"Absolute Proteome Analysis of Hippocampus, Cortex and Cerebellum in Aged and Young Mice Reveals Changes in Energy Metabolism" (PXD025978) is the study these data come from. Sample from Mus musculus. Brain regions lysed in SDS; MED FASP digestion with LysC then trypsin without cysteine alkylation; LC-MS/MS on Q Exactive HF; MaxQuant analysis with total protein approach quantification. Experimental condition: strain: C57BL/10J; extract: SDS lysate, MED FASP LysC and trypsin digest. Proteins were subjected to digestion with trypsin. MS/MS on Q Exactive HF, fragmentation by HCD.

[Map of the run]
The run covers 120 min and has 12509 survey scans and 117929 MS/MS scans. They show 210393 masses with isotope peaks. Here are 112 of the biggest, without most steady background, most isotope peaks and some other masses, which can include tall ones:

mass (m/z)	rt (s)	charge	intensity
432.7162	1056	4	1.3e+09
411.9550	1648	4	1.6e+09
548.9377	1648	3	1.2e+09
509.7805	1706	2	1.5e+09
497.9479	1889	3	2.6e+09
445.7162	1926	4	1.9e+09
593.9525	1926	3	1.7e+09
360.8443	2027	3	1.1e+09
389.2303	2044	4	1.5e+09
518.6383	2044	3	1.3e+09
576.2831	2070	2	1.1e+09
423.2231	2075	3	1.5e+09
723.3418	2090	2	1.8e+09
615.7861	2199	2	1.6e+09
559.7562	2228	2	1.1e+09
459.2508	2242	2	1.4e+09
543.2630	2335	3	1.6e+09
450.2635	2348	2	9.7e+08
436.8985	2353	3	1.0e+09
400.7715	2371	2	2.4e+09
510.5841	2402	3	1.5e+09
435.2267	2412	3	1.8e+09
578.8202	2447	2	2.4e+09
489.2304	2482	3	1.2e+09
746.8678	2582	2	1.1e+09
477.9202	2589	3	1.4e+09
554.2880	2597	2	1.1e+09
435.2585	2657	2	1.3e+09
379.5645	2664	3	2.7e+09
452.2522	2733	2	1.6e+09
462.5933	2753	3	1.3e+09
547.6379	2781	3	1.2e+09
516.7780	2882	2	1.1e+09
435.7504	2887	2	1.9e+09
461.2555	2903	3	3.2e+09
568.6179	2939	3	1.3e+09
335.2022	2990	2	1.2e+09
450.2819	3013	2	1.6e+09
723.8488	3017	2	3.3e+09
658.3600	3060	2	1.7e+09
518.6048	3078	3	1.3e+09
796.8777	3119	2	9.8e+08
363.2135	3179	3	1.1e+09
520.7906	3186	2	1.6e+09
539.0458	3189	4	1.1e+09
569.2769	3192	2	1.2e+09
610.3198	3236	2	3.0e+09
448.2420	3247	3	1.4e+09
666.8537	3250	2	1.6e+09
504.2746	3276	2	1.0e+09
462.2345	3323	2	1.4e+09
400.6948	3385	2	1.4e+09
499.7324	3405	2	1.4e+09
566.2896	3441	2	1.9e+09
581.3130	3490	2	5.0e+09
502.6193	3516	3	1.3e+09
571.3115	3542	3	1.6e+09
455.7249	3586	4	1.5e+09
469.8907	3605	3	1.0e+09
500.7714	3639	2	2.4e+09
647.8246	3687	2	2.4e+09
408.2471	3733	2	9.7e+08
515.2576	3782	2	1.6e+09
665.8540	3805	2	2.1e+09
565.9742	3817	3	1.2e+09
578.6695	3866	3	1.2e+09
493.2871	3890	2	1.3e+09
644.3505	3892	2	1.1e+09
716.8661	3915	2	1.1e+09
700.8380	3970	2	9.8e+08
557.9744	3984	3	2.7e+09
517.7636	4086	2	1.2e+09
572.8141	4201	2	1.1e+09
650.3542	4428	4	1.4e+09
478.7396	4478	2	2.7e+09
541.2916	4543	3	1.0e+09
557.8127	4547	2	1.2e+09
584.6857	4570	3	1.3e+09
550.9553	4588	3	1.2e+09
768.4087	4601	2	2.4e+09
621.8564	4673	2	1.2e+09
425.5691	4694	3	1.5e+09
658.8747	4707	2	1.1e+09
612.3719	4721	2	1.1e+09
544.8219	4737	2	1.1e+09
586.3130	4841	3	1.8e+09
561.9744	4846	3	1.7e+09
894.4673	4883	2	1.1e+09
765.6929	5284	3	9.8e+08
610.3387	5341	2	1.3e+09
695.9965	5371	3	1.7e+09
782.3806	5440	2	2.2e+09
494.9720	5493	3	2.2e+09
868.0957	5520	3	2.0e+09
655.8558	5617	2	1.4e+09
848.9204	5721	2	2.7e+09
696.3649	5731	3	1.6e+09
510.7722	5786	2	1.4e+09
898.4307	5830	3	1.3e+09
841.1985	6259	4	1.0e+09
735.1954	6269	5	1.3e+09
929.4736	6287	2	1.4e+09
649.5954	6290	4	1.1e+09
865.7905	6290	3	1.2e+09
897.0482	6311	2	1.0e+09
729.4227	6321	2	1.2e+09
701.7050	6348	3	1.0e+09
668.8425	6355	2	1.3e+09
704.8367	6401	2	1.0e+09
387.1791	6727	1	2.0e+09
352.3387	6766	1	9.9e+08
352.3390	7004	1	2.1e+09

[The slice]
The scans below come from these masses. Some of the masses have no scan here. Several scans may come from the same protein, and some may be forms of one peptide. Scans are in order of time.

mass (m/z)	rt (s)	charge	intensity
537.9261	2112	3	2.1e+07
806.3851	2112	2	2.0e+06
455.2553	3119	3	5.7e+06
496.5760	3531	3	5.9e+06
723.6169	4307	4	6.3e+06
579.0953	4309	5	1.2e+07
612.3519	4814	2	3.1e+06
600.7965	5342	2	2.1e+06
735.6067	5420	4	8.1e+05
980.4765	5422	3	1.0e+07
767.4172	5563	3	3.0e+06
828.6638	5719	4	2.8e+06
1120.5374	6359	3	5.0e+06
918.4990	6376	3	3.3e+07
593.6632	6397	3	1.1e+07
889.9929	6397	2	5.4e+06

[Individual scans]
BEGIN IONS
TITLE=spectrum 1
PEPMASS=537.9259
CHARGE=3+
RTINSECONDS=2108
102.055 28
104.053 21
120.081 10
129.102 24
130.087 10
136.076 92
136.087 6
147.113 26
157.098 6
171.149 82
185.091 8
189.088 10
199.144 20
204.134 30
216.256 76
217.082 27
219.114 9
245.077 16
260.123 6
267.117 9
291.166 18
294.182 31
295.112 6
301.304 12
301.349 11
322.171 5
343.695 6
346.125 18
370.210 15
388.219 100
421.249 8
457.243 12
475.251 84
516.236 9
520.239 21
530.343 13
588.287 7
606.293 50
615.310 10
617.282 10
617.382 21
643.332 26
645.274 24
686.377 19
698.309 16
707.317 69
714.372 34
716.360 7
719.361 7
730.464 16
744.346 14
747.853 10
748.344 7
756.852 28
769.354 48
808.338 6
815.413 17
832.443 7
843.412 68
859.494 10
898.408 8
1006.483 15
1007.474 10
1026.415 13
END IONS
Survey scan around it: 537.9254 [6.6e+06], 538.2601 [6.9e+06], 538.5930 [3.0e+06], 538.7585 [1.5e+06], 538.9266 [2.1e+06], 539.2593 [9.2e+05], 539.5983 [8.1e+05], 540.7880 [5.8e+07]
Peak identities:
147.113 → y1 +K
204.134 → y2 +G
291.166 → y3 +S
388.219 → y4 +P
475.251 → y5 +S
606.293 → y6 +M
769.354 → y7 +Y
707.317 → y13²⁺
756.852 → y14²⁺ +V
199.144 → b2 +VV
643.332 → b6
322.171 → b6²⁺
714.372 → b7 +A
843.412 → b8 +E
1006.483 → b9 +Y
129.102 → y1-H2O
130.087 → y1-NH3
370.210 → y4-H2O
457.243 → y5-H2O
588.287 → y6-H2O
698.309 → y13-H2O²⁺
747.853 → y14-H2O²⁺
748.344 → y14-NH3²⁺
171.149 → a2
686.377 → a7
157.098 → int(SP-CO)
185.091 → int(SP)
267.117 → int(YM-CO)
295.112 → int(YM)
102.055 → imm E
104.053 → imm M
136.076 → imm Y
Interpretation: VVCRANAEYMSPSGK
Confidence in the match: 99%

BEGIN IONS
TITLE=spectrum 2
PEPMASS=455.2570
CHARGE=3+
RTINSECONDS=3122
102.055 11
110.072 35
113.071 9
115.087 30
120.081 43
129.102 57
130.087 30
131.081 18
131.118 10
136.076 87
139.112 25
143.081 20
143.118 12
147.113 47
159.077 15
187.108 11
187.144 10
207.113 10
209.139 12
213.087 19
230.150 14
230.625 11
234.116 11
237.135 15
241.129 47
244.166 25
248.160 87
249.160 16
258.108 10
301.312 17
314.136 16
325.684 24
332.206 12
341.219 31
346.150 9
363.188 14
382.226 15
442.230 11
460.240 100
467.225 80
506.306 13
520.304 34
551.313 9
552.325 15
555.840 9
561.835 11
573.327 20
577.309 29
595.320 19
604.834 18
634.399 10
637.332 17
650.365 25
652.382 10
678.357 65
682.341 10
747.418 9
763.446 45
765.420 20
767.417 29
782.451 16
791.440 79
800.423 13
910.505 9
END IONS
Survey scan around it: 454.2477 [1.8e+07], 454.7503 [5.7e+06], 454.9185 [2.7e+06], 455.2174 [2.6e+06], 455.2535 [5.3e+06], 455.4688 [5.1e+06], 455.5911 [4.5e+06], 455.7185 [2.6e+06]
Peak identities:
147.113 → y1 +K
248.160 → y2 +T
363.188 → y3 +D
460.240 → y4 +P
230.625 → y4²⁺
573.327 → y5 +L
678.357 → b6
791.440 → b7 +L
129.102 → y1-H2O
130.087 → y1-NH3
230.150 → y2-H2O
442.230 → y4-H2O
187.144 → a2
650.365 → a6
763.446 → a7
314.136 → int(PDT)
136.076 → imm Y
Interpretation: TLRSGYLLPDTK
Confidence in the match: 99%

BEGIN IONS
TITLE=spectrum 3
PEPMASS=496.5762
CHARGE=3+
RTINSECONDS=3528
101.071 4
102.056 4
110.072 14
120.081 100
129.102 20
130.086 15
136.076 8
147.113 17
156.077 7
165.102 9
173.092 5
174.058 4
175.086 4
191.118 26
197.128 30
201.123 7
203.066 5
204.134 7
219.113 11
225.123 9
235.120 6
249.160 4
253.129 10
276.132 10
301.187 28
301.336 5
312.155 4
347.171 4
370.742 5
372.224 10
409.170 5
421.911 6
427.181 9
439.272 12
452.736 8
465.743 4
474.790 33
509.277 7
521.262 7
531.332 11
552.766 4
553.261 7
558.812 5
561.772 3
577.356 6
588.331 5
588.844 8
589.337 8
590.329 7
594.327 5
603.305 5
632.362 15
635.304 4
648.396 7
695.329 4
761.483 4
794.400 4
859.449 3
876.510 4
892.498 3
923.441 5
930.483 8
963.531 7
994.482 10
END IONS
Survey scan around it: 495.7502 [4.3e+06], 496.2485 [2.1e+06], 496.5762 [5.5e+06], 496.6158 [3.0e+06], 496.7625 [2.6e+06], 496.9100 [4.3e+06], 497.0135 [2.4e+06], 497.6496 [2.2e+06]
Peak identities:
147.113 → y1 +K
695.329 → y5
794.400 → y6 +V
923.441 → y7 +E
994.482 → y8 +A
561.772 → y9²⁺ +Q
635.304 → y10²⁺ +F
219.113 → b2 +FA
129.102 → y1-H2O
130.086 → y1-NH3
859.449 → y7-CH4SO
930.483 → y8-CH4SO
552.766 → y9-H2O²⁺
553.261 → y9-NH3²⁺
603.305 → y10-CH4SO²⁺
191.118 → a2
347.171 → int(AFQ)
101.071 → imm Q
102.056 → imm E
120.081 → imm F
Interpretation: FAFQAEVNRM(ox)MK
Confidence in the match: 50%
Runners-up: FAFQAEVNRMM(ox)K 50%

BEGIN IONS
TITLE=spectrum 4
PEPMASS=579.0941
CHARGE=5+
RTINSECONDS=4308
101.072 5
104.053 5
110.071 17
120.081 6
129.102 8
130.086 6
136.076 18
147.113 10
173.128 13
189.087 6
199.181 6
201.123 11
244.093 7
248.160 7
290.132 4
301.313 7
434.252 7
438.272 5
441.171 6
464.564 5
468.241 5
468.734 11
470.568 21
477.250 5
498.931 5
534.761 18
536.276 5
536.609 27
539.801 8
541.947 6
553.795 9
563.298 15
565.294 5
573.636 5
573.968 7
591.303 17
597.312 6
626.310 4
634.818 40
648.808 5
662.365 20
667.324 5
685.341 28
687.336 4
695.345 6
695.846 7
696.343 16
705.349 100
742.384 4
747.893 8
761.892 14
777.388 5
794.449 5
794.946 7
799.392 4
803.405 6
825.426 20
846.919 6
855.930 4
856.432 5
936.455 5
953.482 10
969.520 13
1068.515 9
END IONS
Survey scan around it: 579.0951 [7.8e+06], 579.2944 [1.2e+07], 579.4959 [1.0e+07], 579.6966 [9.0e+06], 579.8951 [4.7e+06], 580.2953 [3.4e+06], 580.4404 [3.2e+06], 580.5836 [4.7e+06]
Peak identities:
147.113 → y1 +K
434.252 → y3 +RM
563.298 → y4 +E
662.365 → y5 +V
825.426 → y6 +Y
953.482 → y7 +Q
477.250 → y7²⁺
1068.515 → y8 +D
534.761 → y8²⁺
591.303 → y9²⁺ +L
634.818 → y10²⁺ +S
685.341 → y11²⁺ +T
799.392 → y13²⁺ +DI
687.336 → y17³⁺
969.520 → b8
553.795 → b9²⁺ +H
597.312 → b10²⁺ +S
705.349 → b12²⁺ +TD
470.568 → b12³⁺
761.892 → b13²⁺ +I
541.947 → b14³⁺ +T
855.930 → b15²⁺ +S
129.102 → y1-H2O
130.086 → y1-NH3
936.455 → y7-NH3
468.241 → y7-H2O²⁺
468.734 → y7-NH3²⁺
626.310 → y10-NH3²⁺
696.343 → b12-H2O²⁺
803.405 → b14-H2O²⁺
846.919 → b15-H2O²⁺
199.181 → a2
173.128 → int(SL-CO)
189.087 → int(ST)
201.123 → int(SL)
244.093 → int(DQ)
441.171 → int(HSTD)
101.072 → imm Q
104.053 → imm M
110.071 → imm H
120.081 → imm F
136.076 → imm Y
856.432 → b15²⁺ 13C
Interpretation: LLRFQSSHHSTDITSLDQYVERMK
Confidence in the match: 99%

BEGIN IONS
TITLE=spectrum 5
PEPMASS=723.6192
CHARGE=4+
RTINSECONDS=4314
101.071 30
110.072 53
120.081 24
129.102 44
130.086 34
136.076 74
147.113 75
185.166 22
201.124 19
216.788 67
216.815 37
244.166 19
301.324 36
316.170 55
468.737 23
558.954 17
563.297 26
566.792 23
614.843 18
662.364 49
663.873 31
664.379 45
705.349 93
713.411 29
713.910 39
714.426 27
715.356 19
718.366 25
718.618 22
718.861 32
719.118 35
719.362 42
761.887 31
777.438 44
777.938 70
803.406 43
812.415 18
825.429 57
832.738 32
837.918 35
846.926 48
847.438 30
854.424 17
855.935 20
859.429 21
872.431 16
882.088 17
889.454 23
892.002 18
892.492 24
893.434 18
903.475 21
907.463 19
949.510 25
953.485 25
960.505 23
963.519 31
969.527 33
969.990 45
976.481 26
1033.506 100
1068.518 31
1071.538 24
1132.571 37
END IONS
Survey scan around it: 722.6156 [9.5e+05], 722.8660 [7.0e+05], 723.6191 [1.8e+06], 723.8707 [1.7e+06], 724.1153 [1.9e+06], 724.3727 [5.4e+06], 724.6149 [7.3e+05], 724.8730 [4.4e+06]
Same neutral mass as scan 4, in a different charge state and at about the same time. Recurring here: scan 4's b13²⁺, b15²⁺, y1, y4, y5, y6, y7 and y8.
Peak identities:
147.113 → y1 +K
563.297 → y4 +ERM
662.364 → y5 +V
825.429 → y6 +Y
953.485 → y7 +Q
1068.518 → y8 +D
893.434 → y15²⁺
969.527 → b8
705.349 → b12²⁺
761.887 → b13²⁺ +I
812.415 → b14²⁺ +T
855.935 → b15²⁺ +S
969.990 → b17²⁺ +LD
129.102 → y1-H2O
130.086 → y1-NH3
468.737 → y7-NH3²⁺
803.406 → b14-H2O²⁺
846.926 → b15-H2O²⁺
903.475 → b16-H2O²⁺
719.118 → precursor-H2O⁴⁺
719.362 → precursor-NH3⁴⁺
201.124 → int(SL)
101.071 → imm Q
110.072 → imm H
120.081 → imm F
136.076 → imm Y
Interpretation: LLRFQSSHHSTDITSLDQYVERMK
Confidence in the match: 99%

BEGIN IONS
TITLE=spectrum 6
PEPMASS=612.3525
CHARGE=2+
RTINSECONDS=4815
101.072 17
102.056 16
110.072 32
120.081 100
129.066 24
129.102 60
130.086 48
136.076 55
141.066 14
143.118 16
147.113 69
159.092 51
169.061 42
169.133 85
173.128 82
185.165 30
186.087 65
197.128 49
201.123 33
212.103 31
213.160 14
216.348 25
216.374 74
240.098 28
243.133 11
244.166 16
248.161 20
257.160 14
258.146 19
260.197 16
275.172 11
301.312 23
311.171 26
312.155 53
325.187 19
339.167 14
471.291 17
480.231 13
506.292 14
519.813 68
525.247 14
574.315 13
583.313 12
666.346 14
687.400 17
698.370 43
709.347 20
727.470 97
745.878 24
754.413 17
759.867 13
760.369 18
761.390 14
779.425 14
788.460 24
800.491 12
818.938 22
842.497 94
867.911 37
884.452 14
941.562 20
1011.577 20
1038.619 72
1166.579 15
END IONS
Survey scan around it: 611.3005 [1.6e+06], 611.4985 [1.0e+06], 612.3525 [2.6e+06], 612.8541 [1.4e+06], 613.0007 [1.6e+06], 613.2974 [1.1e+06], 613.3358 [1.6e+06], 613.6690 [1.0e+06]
Peak identities:
147.113 → y1 +K
260.197 → y2 +L
727.470 → y7
842.497 → y8 +D
941.562 → y9 +V
471.291 → y9²⁺
1038.619 → y10 +P
519.813 → y10²⁺
186.087 → b2 +GQ
129.102 → y1-H2O
130.086 → y1-NH3
169.061 → b2-NH3
258.146 → int(ASV)
312.155 → int(PVD)
325.187 → int(QPV)
101.072 → imm Q
Interpretation: GQPVDPASVLLK
Confidence in the match: 99%

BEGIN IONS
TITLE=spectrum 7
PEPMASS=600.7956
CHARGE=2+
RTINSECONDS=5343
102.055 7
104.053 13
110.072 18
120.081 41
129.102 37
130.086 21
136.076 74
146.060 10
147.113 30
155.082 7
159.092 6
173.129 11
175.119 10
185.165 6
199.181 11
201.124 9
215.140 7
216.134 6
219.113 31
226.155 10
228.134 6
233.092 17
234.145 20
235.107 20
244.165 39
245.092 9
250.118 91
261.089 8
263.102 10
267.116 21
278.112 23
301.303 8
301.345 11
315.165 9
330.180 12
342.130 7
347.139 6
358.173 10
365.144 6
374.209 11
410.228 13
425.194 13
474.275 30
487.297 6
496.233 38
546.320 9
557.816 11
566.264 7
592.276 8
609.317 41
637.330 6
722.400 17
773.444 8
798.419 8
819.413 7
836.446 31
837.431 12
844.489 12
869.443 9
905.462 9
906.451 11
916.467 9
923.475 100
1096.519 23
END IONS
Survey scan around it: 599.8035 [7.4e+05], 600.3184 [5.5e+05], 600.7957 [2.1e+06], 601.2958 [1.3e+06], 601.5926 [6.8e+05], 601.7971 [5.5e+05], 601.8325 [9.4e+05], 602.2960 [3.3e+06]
Peak identities:
175.119 → y1 +R
425.194 → y3 +FC
496.233 → y4 +A
609.317 → y5 +L
722.400 → y6 +L
836.446 → y7 +N
278.112 → b2 +NY
365.144 → b3 +S
592.276 → b5 +NL
923.475 → b8 +LAF
819.413 → y7-NH3
261.089 → b2-NH3
347.139 → b3-H2O
905.462 → b8-H2O
906.451 → b8-NH3
250.118 → a2
219.113 → int(AF)
228.134 → int(NL)
315.165 → int(SNL)
120.081 → imm F
136.076 → imm Y
Interpretation: NYSNLLAFCR
Confidence in the match: 99%

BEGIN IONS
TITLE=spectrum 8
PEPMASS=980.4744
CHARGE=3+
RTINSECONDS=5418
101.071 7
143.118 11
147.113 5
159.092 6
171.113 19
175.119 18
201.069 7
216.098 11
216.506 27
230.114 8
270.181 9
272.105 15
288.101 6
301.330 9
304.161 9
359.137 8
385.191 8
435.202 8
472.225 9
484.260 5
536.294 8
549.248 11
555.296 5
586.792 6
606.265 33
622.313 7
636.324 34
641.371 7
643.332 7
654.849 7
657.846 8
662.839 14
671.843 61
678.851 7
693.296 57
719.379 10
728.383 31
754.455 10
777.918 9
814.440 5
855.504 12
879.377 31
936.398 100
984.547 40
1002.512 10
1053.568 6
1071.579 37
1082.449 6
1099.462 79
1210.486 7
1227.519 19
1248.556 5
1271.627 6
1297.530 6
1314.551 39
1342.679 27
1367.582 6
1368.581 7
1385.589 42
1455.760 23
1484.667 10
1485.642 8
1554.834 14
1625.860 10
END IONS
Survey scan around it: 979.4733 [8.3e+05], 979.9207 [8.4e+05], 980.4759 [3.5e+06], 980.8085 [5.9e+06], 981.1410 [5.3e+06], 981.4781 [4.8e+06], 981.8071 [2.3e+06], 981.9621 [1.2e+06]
Peak identities:
175.119 → y1 +R
304.161 → y2 +E
435.202 → y3 +M
549.248 → y4 +N
606.265 → y5 +G
693.296 → y6 +S
879.377 → y7 +W
936.398 → y8 +G
1099.462 → y9 +Y
1227.519 → y10 +Q
1314.551 → y11 +S
1385.589 → y12 +A
1484.667 → y13 +V
171.113 → b2 +AV
270.181 → b3 +V
641.371 → b6 +SQR
754.455 → b7 +L
855.504 → b8 +T
984.547 → b9 +E
1071.579 → b10 +S
536.294 → b10²⁺
636.324 → b12²⁺ +PC
1342.679 → b13 +A
671.843 → b13²⁺
1455.760 → b14 +L
728.383 → b14²⁺
1554.834 → b15 +V
777.918 → b15²⁺
1625.860 → b16 +A
1002.512 → b19²⁺ +SQY
1210.486 → y10-NH3
1297.530 → y11-NH3
1367.582 → y12-H2O
484.260 → b9-NH3²⁺
1053.568 → b10-H2O
662.839 → b13-H2O²⁺
719.379 → b14-H2O²⁺
143.118 → a2
201.069 → int(PC)
216.098 → int(SQ)
272.105 → int(PCA)
288.101 → int(SPC)
359.137 → int(SPCA)
385.191 → int(PCAL)
555.296 → int(PCALVA)
101.071 → imm Q
159.092 → imm W
1368.581 → y12-H2O 13C
Interpretation: AVVSQRLTESPCALVASQYGWSGNMER
Confidence in the match: 99%

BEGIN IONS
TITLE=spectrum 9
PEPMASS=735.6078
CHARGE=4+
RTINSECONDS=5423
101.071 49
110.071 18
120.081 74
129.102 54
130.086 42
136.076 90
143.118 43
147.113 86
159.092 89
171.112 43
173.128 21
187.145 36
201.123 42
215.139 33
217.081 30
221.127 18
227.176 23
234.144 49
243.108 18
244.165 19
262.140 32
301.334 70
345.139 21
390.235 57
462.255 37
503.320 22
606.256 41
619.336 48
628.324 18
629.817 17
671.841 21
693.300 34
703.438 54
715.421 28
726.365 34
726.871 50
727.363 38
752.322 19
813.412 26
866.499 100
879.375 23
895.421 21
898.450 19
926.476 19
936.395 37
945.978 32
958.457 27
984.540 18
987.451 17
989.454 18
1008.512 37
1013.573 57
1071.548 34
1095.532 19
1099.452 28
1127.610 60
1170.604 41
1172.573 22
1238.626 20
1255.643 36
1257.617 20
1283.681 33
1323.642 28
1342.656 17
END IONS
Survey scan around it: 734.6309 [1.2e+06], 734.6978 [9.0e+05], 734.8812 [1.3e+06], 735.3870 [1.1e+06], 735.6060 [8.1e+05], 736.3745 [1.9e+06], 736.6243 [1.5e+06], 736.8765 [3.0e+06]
Same neutral mass as scan 8, at another charge and at about the same time. Shared peaks include scan 8's b9, b13, b13²⁺, y5, y6, y7, y8 and y9.
Peak identities:
606.256 → y5
693.300 → y6 +S
879.375 → y7 +W
936.395 → y8 +G
1099.452 → y9 +Y
171.112 → b2 +AV
984.540 → b9
1342.656 → b13
671.841 → b13²⁺
143.118 → a2
101.071 → imm Q
136.076 → imm Y
159.092 → imm W
Interpretation: AVVSQRLTESPCALVASQYGWSGNMER
Confidence in the match: 90%

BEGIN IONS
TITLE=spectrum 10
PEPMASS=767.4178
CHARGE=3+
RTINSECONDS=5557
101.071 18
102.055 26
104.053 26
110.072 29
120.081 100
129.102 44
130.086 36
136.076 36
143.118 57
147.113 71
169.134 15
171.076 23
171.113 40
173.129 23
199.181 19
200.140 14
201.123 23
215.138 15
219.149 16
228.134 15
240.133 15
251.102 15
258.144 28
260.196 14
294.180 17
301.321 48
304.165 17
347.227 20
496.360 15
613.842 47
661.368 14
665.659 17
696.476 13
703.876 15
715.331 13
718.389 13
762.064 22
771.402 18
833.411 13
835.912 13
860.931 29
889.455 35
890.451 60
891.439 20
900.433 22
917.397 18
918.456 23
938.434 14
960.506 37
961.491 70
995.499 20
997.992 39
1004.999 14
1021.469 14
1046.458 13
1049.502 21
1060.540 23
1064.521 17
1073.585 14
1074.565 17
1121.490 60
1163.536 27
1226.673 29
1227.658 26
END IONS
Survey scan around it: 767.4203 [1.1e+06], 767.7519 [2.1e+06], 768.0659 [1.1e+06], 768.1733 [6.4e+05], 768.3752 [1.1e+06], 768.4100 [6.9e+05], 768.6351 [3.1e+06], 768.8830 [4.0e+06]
Peak identities:
147.113 → y1 +K
347.227 → y3 +TV
718.389 → y6 +EEL
890.451 → y8 +GN(deam)
961.491 → y9 +A
1074.565 → y10 +L
496.360 → b4
696.476 → b6 +SL
1226.673 → b11
613.842 → b11²⁺
129.102 → y1-H2O
130.086 → y1-NH3
661.368 → b12-H2O²⁺
102.055 → imm E
Interpretation: IRLISLTDENALAGN(deam)EELTVK
Confidence in the match: 85%
Runners-up: something unlisted 15%

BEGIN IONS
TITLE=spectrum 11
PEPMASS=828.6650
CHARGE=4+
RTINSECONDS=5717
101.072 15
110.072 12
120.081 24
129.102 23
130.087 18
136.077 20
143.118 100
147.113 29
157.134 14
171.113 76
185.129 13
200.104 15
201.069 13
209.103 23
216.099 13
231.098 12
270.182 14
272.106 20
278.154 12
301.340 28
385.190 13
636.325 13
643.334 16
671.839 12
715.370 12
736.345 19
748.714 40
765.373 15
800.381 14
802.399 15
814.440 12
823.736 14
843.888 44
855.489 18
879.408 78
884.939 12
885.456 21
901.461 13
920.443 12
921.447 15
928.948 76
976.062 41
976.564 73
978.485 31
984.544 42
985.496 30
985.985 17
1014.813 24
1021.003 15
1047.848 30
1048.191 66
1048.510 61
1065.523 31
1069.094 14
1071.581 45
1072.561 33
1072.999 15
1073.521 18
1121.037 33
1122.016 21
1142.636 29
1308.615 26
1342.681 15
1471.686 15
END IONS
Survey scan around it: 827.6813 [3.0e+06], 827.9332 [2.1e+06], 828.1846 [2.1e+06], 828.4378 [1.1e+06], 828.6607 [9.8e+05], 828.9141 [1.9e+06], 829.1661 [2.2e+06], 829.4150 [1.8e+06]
Against scan 9, the neutral mass is about 372.23 Da heavier. The peaks in common include that scan's b2, b9, b13 and b13²⁺. Moved by the same mass: scan 9's y5 to 978.485 (y8 here), y6 to 1065.523 (y9 here), y8 to 1308.615 (y11 here), y9 to 1471.686 (y12 here).
Peak identities:
147.113 → y1 +K
278.154 → y2 +M
978.485 → y8
1065.523 → y9 +S
1308.615 → y11 +GW
1471.686 → y12 +Y
736.345 → y12²⁺
800.381 → y13²⁺ +Q
843.888 → y14²⁺ +S
879.408 → y15²⁺ +A
928.948 → y16²⁺ +V
985.496 → y17²⁺ +L
1021.003 → y18²⁺ +A
1121.037 → y20²⁺ +PC
1014.813 → y27³⁺
1047.848 → y28³⁺ +V
171.113 → b2 +AV
270.182 → b3 +V
984.544 → b9
1071.581 → b10 +S
636.325 → b12²⁺ +PC
1342.681 → b13 +A
671.839 → b13²⁺
129.102 → y1-H2O
130.087 → y1-NH3
920.443 → y16-NH3²⁺
143.118 → a2
157.134 → int(AL-CO)
185.129 → int(AL)
201.069 → int(PC)
216.099 → int(SQ)
231.098 → int(TE)
272.106 → int(PCA)
385.190 → int(PCAL)
101.072 → imm Q
136.077 → imm Y
1048.191 → y28³⁺ 13C
Interpretation: AVVSQRLTESPCALVASQYGWSGNMERIMK
Confidence in the match: 99%

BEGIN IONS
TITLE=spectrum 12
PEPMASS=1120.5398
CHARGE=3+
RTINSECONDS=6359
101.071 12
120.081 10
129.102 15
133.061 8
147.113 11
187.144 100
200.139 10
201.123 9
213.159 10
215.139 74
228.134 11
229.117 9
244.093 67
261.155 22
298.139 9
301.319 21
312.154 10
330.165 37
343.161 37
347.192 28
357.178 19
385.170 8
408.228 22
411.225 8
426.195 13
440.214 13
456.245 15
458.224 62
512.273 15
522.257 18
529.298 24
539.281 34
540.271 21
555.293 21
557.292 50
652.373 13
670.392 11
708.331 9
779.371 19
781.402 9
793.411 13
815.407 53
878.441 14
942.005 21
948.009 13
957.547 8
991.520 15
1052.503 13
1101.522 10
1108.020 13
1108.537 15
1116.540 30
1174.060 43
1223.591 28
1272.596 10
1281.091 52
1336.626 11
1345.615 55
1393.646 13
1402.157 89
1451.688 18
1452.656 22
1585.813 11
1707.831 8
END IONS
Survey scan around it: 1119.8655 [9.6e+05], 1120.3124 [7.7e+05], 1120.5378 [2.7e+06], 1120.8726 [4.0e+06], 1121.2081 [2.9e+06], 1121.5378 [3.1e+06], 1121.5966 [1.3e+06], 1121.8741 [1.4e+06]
Peak identities:
147.113 → y1 +K
261.155 → y2 +N
408.228 → y3 +F
555.293 → y4 +F
815.407 → y6 +PY
1101.522 → y9 +GTQ
1585.813 → y13
793.411 → y13²⁺
1052.503 → y18²⁺
1116.540 → y19²⁺ +Q
1174.060 → y20²⁺ +D
1223.591 → y21²⁺ +V
1281.091 → y22²⁺ +D
1345.615 → y23²⁺ +E
1402.157 → y24²⁺ +L
1451.688 → y25²⁺ +V
215.139 → b2 +TL
330.165 → b3 +D
458.224 → b4 +Q
557.292 → b5 +V
129.102 → y1-H2O
1108.020 → y19-NH3²⁺
1272.596 → y22-NH3²⁺
1336.626 → y23-H2O²⁺
1393.646 → y24-NH3²⁺
312.154 → b3-H2O
440.214 → b4-H2O
539.281 → b5-H2O
540.271 → b5-NH3
652.373 → b6-H2O
781.402 → b7-H2O
187.144 → a2
529.298 → a5
200.139 → int(QV-CO)
201.123 → int(LS)
213.159 → int(VL)
228.134 → int(QV)
229.117 → int(LD)
244.093 → int(DQ)
343.161 → int(DQV)
357.178 → int(LDQ)
456.245 → int(LDQV)
101.071 → imm Q
120.081 → imm F
Interpretation: TLDQVLEDVDQCCQALSQRLGTQPYFFNK
Confidence in the match: 99%

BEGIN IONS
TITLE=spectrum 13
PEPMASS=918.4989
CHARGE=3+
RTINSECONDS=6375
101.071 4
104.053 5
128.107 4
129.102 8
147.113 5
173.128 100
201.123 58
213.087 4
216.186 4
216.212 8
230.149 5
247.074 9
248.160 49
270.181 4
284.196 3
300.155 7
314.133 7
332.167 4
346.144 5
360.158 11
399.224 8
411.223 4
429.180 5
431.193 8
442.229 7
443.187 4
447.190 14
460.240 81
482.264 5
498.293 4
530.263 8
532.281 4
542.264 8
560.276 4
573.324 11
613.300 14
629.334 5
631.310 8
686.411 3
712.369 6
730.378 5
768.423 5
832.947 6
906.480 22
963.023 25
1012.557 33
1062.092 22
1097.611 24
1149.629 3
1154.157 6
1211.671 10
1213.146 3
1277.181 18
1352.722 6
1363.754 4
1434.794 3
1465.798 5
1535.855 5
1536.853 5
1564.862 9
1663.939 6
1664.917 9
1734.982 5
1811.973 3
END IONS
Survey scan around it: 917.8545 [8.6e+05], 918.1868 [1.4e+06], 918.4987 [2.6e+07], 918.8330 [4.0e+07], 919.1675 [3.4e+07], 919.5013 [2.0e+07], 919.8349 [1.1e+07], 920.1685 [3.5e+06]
Relative to scan 2, the neutral mass is about 1389.73 Da heavier. Recurring here: scan 2's y1, y2, y4 and y5.
Peak identities:
147.113 → y1 +K
248.160 → y2 +T
460.240 → y4 +PD
573.324 → y5 +L
686.411 → y6 +L
1149.629 → y10
1363.754 → y12 +TL
1434.794 → y13 +A
1535.855 → y14 +T
768.423 → y14²⁺
832.947 → y15²⁺ +E
1811.973 → y16 +F
963.023 → y17²⁺ +L
1012.557 → y18²⁺ +V
1062.092 → y19²⁺ +V
1097.611 → y20²⁺ +A
1154.157 → y21²⁺ +L
1211.671 → y22²⁺ +D
1277.181 → y23²⁺ +M
201.123 → b2 +TV
332.167 → b3 +M
447.190 → b4 +D
560.276 → b5 +L
631.310 → b6 +A
730.378 → b7 +V
129.102 → y1-H2O
230.149 → y2-H2O
442.229 → y4-H2O
429.180 → b4-H2O
542.264 → b5-H2O
613.300 → b6-H2O
712.369 → b7-H2O
173.128 → a2
532.281 → a5
213.087 → int(PD)
247.074 → int(MD)
270.181 → int(AVV)
284.196 → int(LAV)
300.155 → int(DLA)
314.133 → int(PDT)
346.144 → int(VMD)
360.158 → int(MDL)
399.224 → int(DLAV)
431.193 → int(MDLA)
104.053 → imm M
1536.853 → y14 13C
Interpretation: TVMDLAVVLFETATLRSGYLLPDTK
Confidence in the match: 98%

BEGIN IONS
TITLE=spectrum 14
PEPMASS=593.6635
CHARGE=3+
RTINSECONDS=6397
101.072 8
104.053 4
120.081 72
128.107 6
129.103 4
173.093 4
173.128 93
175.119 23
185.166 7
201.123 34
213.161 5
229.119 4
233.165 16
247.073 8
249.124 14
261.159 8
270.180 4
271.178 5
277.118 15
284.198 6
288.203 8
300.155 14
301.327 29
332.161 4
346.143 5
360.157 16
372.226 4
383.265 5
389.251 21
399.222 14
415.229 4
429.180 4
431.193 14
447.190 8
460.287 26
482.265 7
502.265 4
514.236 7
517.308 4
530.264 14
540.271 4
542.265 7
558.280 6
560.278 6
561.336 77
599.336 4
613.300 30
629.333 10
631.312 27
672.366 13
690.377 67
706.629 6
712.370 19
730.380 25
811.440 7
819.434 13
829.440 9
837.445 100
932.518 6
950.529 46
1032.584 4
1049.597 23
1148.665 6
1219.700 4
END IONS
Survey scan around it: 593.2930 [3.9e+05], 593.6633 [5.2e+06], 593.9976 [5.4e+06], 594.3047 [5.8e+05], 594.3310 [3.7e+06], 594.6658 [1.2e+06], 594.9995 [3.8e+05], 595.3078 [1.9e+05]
Relative to scan 13, this peptide measures about 974.51 Da lighter. Recurring here: scan 13's b2, b3, b4, b5, b6 and b7. Moved by the same mass: scan 13's y10 to 175.119 (y1 here), y12 to 389.251 (y3 here), y13 to 460.287 (y4 here), y14 to 561.336 (y5 here).
Peak identities:
175.119 → y1 +R
288.203 → y2 +L
389.251 → y3 +T
460.287 → y4 +A
561.336 → y5 +T
690.377 → y6 +E
837.445 → y7 +F
950.529 → y8 +L
1049.597 → y9 +V
1148.665 → y10 +V
1219.700 → y11 +A
201.123 → b2 +TV
332.161 → b3 +M
447.190 → b4 +D
560.278 → b5 +L
631.312 → b6 +A
730.380 → b7 +V
829.440 → b8 +V
271.178 → y2-NH3
372.226 → y3-NH3
672.366 → y6-H2O
819.434 → y7-H2O
932.518 → y8-H2O
429.180 → b4-H2O
542.265 → b5-H2O
613.300 → b6-H2O
712.370 → b7-H2O
811.440 → b8-H2O
173.128 → a2
173.093 → int(TA)
185.166 → int(VL-CO)
213.161 → int(VL)
229.119 → int(DL)
233.165 → int(LF-CO)
247.073 → int(MD)
249.124 → int(FE-CO)
261.159 → int(LF)
270.180 → int(AVV)
277.118 → int(FE)
284.198 → int(LAV)
300.155 → int(DLA)
346.143 → int(VMD)
360.157 → int(MDL)
383.265 → int(LAVV)
399.222 → int(DLAV)
431.193 → int(MDLA)
104.053 → imm M
120.081 → imm F
Interpretation: TVMDLAVVLFETATLR
Confidence in the match: 99%

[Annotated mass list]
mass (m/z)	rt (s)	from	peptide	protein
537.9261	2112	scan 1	VVCRANAEYMSPSGK	Mtx2
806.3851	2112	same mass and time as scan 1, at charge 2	VVCRANAEYMSPSGK	Mtx2
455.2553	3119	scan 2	TLRSGYLLPDTK	Hsp90b1
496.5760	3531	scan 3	FAFQAEVNRM(ox)MK (site uncertain)	Hsp90b1
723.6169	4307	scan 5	LLRFQSSHHSTDITSLDQYVERMK	Hsp90b1
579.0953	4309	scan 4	LLRFQSSHHSTDITSLDQYVERMK	Hsp90b1
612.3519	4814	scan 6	GQPVDPASVLLK	Atxn1
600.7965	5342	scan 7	NYSNLLAFCR	Mtx2
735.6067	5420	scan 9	AVVSQRLTESPCALVASQYGWSGNMER	Hsp90b1
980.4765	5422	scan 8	AVVSQRLTESPCALVASQYGWSGNMER	Hsp90b1
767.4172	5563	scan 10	IRLISLTDENALAGN(deam)EELTVK	Hsp90b1
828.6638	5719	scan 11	AVVSQRLTESPCALVASQYGWSGNMERIMK	Hsp90b1
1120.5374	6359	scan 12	TLDQVLEDVDQCCQALSQRLGTQPYFFNK	Mtx2
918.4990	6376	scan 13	TVMDLAVVLFETATLRSGYLLPDTK	Hsp90b1
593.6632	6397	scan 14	TVMDLAVVLFETATLR	Hsp90b1
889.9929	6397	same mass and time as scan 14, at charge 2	TVMDLAVVLFETATLR	Hsp90b1

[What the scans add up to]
- Scans 1, 7 and 12: 3 peptides of Metaxin-2 (Mtx2, O88441). These scans cover residues 57-71, 178-206 and 238-247 of its 263 residues.
- Scans 2, 3, 4, 5, 8, 9, 10, 11, 13 and 14: 8 peptides of Endoplasmin (Hsp90b1, P08113). These scans cover residues 76-87, 115-135, 509-532, 634-663 and 709-733 of its 802 residues.